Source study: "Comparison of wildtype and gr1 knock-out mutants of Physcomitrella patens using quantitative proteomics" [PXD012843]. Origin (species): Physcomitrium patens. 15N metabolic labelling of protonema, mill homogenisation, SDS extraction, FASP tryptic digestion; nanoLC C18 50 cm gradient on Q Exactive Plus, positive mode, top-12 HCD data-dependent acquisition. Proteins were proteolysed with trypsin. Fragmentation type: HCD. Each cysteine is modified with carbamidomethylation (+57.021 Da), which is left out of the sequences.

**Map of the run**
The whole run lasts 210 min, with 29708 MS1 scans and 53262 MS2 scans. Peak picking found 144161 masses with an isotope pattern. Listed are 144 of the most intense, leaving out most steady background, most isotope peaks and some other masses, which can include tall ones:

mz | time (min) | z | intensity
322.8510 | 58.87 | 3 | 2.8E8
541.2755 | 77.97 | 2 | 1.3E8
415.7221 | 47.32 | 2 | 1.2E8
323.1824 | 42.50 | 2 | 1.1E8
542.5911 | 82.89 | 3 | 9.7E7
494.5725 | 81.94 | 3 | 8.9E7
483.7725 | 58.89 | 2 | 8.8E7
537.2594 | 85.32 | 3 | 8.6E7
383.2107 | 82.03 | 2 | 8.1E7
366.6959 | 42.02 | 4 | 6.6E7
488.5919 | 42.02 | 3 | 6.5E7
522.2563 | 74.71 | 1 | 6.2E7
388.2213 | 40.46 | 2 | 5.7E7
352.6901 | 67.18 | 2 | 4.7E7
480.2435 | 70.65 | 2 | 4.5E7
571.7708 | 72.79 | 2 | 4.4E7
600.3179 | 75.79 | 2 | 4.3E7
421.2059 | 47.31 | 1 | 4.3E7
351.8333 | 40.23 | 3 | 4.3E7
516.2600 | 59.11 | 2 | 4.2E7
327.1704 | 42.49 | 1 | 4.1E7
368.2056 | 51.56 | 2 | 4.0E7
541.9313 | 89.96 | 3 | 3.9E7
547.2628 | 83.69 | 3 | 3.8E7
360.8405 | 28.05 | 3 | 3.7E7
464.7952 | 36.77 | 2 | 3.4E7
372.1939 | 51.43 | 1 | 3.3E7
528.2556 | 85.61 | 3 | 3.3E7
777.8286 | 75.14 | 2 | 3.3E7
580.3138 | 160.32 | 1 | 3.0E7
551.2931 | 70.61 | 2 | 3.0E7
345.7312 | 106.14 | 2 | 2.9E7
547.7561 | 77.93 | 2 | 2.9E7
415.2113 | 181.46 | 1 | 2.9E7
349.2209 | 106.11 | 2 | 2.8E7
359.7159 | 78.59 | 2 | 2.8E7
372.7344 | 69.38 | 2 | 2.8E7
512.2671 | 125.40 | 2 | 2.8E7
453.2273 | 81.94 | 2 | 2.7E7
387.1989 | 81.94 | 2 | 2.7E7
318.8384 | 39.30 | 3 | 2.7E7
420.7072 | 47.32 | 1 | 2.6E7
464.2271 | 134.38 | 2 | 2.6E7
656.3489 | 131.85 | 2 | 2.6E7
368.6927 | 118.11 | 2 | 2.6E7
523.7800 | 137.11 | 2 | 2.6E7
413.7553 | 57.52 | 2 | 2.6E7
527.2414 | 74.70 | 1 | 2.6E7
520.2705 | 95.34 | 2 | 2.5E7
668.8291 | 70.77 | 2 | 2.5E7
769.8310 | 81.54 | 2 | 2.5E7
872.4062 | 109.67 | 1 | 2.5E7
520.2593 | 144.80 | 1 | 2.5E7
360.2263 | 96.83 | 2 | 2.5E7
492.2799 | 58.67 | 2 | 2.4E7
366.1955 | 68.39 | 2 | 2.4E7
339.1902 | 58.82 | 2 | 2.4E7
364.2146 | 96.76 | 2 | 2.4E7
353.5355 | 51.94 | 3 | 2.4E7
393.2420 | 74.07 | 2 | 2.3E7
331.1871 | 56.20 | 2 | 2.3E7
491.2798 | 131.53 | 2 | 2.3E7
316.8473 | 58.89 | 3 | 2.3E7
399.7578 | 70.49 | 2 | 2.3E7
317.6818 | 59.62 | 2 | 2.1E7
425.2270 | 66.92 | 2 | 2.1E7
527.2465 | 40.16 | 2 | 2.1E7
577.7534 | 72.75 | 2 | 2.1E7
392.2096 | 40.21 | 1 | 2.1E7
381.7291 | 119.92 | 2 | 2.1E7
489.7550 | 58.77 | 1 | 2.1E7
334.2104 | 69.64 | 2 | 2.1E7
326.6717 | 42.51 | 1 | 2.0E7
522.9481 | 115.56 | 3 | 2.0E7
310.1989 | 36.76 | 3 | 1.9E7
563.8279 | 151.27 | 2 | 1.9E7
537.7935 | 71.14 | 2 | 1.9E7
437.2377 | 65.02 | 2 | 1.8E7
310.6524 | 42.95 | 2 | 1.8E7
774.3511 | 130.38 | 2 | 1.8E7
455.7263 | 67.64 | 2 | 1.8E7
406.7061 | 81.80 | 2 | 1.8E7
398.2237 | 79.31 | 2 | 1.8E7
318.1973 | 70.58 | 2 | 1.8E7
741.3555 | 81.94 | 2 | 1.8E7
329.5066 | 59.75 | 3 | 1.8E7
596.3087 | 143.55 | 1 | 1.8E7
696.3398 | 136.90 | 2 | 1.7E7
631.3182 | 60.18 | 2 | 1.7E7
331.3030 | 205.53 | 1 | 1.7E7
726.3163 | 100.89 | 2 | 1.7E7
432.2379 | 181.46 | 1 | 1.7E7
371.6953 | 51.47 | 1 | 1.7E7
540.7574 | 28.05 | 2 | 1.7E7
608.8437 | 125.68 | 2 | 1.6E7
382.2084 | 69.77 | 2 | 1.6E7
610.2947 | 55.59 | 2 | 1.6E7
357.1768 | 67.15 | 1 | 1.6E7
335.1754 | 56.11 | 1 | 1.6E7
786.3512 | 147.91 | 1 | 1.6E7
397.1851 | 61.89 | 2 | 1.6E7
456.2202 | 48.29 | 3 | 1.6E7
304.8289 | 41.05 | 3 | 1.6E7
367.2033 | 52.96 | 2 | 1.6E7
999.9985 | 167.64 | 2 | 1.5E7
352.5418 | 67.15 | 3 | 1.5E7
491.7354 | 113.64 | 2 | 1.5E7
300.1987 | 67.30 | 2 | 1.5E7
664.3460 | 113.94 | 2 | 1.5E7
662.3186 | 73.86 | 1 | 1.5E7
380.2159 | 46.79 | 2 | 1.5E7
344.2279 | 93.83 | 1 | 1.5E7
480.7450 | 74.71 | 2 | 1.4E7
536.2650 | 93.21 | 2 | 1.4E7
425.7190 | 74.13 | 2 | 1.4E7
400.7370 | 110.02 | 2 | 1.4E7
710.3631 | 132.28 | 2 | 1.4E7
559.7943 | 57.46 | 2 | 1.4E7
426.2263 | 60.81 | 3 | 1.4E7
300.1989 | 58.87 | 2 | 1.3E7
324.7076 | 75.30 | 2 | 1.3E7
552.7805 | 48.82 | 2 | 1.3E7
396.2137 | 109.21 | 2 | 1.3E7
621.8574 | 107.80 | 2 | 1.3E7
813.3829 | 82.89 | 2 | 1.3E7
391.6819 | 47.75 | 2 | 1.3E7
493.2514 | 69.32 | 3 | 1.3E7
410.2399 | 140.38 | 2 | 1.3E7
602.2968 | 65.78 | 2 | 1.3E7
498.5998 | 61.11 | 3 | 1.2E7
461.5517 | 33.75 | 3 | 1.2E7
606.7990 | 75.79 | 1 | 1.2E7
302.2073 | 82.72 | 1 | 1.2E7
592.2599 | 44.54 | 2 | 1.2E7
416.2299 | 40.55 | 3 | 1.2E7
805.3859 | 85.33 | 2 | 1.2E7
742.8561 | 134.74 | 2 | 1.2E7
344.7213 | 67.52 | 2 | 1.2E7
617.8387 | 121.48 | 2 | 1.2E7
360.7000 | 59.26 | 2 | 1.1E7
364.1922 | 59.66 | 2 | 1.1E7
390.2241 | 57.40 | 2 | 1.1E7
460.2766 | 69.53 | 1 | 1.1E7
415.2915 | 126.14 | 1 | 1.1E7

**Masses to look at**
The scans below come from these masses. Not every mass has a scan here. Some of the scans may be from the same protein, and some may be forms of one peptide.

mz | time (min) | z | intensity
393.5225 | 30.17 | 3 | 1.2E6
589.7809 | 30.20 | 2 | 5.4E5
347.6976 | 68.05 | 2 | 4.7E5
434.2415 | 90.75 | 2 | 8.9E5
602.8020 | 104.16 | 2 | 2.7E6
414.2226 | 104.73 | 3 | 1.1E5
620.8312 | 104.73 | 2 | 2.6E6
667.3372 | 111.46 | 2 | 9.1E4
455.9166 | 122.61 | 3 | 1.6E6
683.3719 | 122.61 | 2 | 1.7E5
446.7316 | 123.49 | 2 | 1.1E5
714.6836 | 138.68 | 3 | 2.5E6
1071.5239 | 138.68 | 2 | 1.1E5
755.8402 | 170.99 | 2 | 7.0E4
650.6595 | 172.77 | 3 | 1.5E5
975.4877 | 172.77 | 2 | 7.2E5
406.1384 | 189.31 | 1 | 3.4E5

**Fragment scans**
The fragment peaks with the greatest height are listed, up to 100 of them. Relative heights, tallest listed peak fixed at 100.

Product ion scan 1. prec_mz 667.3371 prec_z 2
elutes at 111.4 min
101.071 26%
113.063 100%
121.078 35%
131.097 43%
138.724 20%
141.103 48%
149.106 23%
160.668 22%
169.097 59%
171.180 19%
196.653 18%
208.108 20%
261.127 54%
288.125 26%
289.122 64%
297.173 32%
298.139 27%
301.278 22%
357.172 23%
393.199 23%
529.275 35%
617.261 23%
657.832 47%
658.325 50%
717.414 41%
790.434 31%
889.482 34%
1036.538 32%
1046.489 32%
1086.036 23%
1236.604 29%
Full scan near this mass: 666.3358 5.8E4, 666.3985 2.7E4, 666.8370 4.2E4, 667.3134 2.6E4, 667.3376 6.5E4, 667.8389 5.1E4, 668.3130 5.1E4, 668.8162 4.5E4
Top candidate: PAEFGDPTSAITK, likely
Source protein: Lipoxygenase (LOC112292817, A4ZFY7), if the peptide is right
Interpreted peaks:
717.414  y7
1036.538  y10
1236.604  y12
169.097  b2
298.139  b3
617.261  b6
141.103  a2
658.325  precursor-H2O²⁺

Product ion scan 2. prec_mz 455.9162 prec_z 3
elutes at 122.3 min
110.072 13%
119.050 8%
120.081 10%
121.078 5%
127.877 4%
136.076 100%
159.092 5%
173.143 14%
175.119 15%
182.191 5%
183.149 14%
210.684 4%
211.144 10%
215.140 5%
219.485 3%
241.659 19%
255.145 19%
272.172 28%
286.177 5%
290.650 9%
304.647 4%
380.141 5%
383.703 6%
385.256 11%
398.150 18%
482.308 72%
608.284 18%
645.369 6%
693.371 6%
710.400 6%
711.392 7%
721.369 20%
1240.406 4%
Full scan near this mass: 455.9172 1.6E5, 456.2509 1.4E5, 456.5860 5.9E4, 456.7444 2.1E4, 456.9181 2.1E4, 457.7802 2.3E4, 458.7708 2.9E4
Top candidate: MEHPLLYPLPR, near certain
Source protein: Lipoxygenase (LOC112292817, A4ZFY7)
Interpreted peaks:
175.119  y1
272.172  y2
385.256  y3
482.308  y4
241.659  y4²⁺
645.369  y5
398.150  b3
608.284  b5
304.647  b5²⁺
721.369  b6
255.145  y2-NH3
380.141  b3-H2O
693.371  a6
183.149  PL-CO internal
211.144  PL internal
110.072  immonium H
136.076  immonium Y

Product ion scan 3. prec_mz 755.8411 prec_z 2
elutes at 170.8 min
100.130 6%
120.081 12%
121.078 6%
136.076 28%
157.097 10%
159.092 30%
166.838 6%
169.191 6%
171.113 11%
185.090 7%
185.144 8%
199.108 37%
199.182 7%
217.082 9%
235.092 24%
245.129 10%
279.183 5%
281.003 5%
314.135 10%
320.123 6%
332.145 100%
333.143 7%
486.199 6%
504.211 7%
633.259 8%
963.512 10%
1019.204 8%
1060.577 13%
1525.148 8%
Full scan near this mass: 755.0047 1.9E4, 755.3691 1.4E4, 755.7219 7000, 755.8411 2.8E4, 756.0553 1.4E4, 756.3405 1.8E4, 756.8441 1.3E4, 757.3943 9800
Top candidate: DTWTFESQALPTD, very likely
Source protein: Lipoxygenase (LOC112292817, A4ZFY7)
Interpreted peaks:
235.092  y2
332.145  y3
217.082  b2
504.211  b4
314.135  y3-H2O
486.199  b4-H2O
633.259  b5-H2O
171.113  PT-CO internal
199.108  PT internal
120.081  immonium F
159.092  immonium W

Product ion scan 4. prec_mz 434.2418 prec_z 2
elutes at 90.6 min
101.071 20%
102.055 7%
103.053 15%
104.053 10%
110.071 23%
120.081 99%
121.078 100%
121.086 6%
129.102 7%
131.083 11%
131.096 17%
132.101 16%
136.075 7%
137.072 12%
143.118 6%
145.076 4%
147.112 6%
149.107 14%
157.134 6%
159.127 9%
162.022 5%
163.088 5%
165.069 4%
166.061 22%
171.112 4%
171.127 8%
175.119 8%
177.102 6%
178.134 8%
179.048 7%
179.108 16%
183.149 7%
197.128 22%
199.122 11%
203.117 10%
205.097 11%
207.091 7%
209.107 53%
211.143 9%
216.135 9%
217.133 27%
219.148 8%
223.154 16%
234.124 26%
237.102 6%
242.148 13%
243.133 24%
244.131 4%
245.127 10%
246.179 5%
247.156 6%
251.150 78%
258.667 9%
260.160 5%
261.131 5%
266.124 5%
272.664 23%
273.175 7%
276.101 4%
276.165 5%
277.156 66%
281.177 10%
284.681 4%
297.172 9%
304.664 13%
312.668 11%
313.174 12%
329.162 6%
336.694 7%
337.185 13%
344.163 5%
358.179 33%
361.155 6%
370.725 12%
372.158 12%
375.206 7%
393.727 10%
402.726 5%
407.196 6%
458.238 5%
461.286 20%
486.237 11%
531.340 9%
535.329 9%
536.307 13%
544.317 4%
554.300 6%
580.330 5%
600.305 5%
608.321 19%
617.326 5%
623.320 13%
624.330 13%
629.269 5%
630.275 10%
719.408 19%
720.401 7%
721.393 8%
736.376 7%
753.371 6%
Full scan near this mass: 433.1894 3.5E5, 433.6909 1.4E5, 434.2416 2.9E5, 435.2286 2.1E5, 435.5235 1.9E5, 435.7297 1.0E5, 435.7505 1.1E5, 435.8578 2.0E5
Top candidate: LHPLM[Oxidation]QL, very likely
Source protein: Lipoxygenase (LOC112292817, A4ZFY7)
Interpreted peaks:
132.101  y1
260.160  y2
407.196  y3
617.326  y5
251.150  b2
461.286  b4
608.321  b5
304.664  b5²⁺
736.376  b6
242.148  y2-H2O
243.133  y2-NH3
600.305  y5-NH3
223.154  a2
580.330  a5
101.071  immonium Q
104.053  immonium M
110.071  immonium H

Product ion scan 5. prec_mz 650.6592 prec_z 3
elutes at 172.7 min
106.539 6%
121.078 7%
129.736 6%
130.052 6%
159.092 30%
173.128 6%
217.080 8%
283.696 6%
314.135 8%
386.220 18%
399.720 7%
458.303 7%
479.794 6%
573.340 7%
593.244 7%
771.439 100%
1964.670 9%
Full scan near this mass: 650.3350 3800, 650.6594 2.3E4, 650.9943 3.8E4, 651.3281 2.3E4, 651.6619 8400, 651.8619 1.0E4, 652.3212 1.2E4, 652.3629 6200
Top candidate: DTWTFESQALPTDLVAR, very likely
Source protein: Lipoxygenase (LOC112292817, A4ZFY7)
Interpreted peaks:
458.303  y4
573.340  y5
771.439  y7
386.220  y7²⁺
217.080  b2
314.135  PTD internal
159.092  immonium W

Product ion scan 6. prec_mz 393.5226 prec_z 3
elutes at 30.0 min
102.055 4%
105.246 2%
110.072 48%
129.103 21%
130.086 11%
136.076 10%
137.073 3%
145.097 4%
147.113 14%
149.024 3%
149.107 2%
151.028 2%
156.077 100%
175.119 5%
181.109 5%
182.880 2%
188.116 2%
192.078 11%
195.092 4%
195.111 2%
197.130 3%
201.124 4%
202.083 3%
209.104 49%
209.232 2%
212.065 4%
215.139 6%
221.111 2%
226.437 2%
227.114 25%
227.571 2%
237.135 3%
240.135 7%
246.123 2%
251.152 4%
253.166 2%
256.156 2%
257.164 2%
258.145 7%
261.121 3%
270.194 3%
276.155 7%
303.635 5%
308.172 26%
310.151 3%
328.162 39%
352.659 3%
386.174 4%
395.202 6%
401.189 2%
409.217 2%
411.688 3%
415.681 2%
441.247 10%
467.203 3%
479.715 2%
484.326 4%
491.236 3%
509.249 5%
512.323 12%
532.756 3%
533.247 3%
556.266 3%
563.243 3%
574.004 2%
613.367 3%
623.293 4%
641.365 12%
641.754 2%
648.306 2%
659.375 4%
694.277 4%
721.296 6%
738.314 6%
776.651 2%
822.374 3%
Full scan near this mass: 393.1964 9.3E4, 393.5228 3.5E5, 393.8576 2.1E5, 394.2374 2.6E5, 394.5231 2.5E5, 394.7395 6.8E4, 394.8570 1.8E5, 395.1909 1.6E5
Top candidate: AHVSNNDITAH, near certain
Source protein: Lipoxygenase (LOC112292817, A4ZFY7)
Interpreted peaks:
156.077  y1
227.114  y2
328.162  y3
441.247  y4
556.266  y5
209.104  b2
308.172  b3
395.202  b4
509.249  b5
623.293  b6
738.314  b7
310.151  y3-H2O
491.236  b5-H2O
246.123  b5-H2O²⁺
303.635  b6-NH3²⁺
721.296  b7-NH3
181.109  a2
197.130  IT-H2O internal
202.083  SN internal
215.139  IT internal
237.135  HV internal
110.072  immonium H

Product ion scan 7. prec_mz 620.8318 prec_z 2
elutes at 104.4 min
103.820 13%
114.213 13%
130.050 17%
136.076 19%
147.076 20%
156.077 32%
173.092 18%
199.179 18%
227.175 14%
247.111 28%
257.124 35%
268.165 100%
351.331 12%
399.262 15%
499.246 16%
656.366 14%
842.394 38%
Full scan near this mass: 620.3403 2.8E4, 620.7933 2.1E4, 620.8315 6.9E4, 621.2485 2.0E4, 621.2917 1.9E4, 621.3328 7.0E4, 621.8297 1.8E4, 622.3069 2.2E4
Top candidate: ATLIAAGGSIETH, very likely
Source protein: Lipoxygenase (LOC112292817, A4ZFY7)
Interpreted peaks:
156.077  y1
257.124  y2
499.246  y4
842.394  y9
173.092  b2
399.262  b4
268.165  b3-H2O
199.179  LI-CO internal
227.175  LI internal

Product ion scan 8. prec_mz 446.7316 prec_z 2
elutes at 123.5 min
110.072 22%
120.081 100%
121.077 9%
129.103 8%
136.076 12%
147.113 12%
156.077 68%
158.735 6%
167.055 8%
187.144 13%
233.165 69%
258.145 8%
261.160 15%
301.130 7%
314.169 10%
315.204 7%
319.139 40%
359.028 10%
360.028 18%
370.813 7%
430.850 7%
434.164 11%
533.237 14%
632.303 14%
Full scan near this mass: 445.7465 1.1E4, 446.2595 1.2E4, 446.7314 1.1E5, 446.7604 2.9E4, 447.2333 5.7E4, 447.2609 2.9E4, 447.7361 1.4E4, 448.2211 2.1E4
Top candidate: LFVVDYH, near certain
Source protein: Lipoxygenase (LOC112292817, A4ZFY7)
Interpreted peaks:
156.077  y1
319.139  y2
434.164  y3
533.237  y4
632.303  y5
261.160  b2
301.130  y2-H2O
233.165  a2
314.169  VVD internal
110.072  immonium H
120.081  immonium F
136.076  immonium Y

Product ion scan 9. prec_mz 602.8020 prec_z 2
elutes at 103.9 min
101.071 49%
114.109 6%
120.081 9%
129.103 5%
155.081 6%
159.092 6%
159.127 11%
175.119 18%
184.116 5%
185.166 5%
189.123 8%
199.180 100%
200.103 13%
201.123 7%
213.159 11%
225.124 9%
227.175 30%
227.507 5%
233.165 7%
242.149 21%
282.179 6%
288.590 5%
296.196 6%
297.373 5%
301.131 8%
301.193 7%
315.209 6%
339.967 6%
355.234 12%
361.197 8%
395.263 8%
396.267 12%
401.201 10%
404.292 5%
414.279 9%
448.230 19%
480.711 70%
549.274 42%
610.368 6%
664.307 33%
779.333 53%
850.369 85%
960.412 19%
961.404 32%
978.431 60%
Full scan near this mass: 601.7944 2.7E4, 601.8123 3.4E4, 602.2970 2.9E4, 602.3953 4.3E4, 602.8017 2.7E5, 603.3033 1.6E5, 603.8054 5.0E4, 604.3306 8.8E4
Top candidate: LLQADDTSWR, near certain
Source protein: Lipoxygenase (LOC112292817, A4ZFY7)
Interpreted peaks:
175.119  y1
361.197  y2
448.230  y3
549.274  y4
664.307  y5
779.333  y6
850.369  y7
978.431  y8
227.175  b2
355.234  b3
960.412  y8-H2O
961.404  y8-NH3
480.711  y8-H2O²⁺
199.180  a2
200.103  QA internal
242.149  LQ internal
101.071  immonium Q
159.092  immonium W

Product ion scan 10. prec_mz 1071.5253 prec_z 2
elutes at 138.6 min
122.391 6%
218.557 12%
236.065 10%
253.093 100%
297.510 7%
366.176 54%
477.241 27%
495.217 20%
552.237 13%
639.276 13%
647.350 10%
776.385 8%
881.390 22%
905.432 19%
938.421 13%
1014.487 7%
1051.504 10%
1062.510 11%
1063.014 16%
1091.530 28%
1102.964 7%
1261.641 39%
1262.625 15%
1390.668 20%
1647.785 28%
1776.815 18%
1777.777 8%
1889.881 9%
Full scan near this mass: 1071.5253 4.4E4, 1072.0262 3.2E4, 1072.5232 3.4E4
Top candidate: DHIEGSLEGLSVEEAVTSNR, near certain
Source protein: Lipoxygenase (LOC112292817, A4ZFY7)
Interpreted peaks:
477.241  y4
647.350  y6
776.385  y7
905.432  y8
1091.530  y10
1261.641  y12
1390.668  y13
253.093  b2
366.176  b3
495.217  b4
552.237  b5
639.276  b6
881.390  b8
938.421  b9
1051.504  b10
1647.785  b16-H2O
1062.510  precursor-H2O²⁺
1063.014  precursor-NH3²⁺

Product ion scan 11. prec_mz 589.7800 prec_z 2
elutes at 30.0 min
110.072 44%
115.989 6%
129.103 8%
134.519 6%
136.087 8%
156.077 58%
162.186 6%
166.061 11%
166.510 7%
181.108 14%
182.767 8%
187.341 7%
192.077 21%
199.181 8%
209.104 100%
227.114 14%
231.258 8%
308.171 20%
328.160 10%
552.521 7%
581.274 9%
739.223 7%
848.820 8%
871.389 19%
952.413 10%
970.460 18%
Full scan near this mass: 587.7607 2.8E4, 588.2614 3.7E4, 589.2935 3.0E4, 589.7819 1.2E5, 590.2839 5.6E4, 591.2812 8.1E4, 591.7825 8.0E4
Same neutral mass as scan 6, in a different charge state and at about the same time. Shared peaks include scan 6's b2, b3, y1, y2 and y3.
Top candidate: AHVSNNDITAH, near certain
Source protein: Lipoxygenase (LOC112292817, A4ZFY7)
Interpreted peaks:
156.077  y1
227.114  y2
328.160  y3
871.389  y8
970.460  y9
209.104  b2
308.171  b3
181.108  a2
110.072  immonium H

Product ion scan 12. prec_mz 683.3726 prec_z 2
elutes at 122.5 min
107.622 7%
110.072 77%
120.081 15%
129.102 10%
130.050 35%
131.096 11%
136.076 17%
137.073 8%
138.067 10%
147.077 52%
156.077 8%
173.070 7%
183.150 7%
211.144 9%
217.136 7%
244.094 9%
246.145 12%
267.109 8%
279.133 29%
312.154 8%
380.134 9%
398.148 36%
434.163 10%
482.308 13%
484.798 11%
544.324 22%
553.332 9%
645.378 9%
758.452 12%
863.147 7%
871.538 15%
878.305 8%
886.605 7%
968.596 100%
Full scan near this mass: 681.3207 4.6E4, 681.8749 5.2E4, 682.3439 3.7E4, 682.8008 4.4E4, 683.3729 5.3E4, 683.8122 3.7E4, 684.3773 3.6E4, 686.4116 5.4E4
Same neutral mass as scan 2, in a different charge state and at about the same time. Recurring here: that scan's b3, y4 and y5.
Top candidate: MEHPLLYPLPR, near certain
Source protein: Lipoxygenase (LOC112292817, A4ZFY7)
Interpreted peaks:
482.308  y4
645.378  y5
758.452  y6
871.538  y7
968.596  y8
484.798  y8²⁺
553.332  y9²⁺
398.148  b3
380.134  b3-H2O
183.150  PL-CO internal
211.144  PL internal
267.109  EH internal
110.072  immonium H
136.076  immonium Y

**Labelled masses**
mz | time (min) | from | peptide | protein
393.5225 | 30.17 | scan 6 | AHVSNNDITAH | Lipoxygenase (A4ZFY7)
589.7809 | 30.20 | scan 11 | AHVSNNDITAH | Lipoxygenase (A4ZFY7)
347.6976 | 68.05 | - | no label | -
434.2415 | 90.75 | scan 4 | LHPLM[Oxidation]QL | Lipoxygenase (A4ZFY7)
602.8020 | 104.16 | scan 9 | LLQADDTSWR | Lipoxygenase (A4ZFY7)
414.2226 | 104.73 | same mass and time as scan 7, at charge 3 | ATLIAAGGSIETH | Lipoxygenase (A4ZFY7)
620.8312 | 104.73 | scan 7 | ATLIAAGGSIETH | Lipoxygenase (A4ZFY7)
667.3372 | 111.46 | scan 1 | PAEFGDPTSAITK (uncertain) | Lipoxygenase (A4ZFY7), if the peptide is right
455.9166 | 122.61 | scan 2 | MEHPLLYPLPR | Lipoxygenase (A4ZFY7)
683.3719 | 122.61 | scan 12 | MEHPLLYPLPR | Lipoxygenase (A4ZFY7)
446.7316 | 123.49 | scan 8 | LFVVDYH | Lipoxygenase (A4ZFY7)
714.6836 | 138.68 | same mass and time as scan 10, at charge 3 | DHIEGSLEGLSVEEAVTSNR | Lipoxygenase (A4ZFY7)
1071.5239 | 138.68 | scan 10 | DHIEGSLEGLSVEEAVTSNR | Lipoxygenase (A4ZFY7)
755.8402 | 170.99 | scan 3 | DTWTFESQALPTD | Lipoxygenase (A4ZFY7)
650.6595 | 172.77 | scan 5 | DTWTFESQALPTDLVAR | Lipoxygenase (A4ZFY7)
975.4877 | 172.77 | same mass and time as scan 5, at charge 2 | DTWTFESQALPTDLVAR | Lipoxygenase (A4ZFY7)
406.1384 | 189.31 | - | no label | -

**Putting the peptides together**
- Scans 2, 3, 4, 5, 6, 7, 8, 9, 10, 11 and 12: 9 peptides of Lipoxygenase (LOC112292817, A4ZFY7). These scans cover residues 416-436, 481-507, 583-593, 620-626, 643-655 and 672-688 of its 938 residues. Scan 1 may belong here too.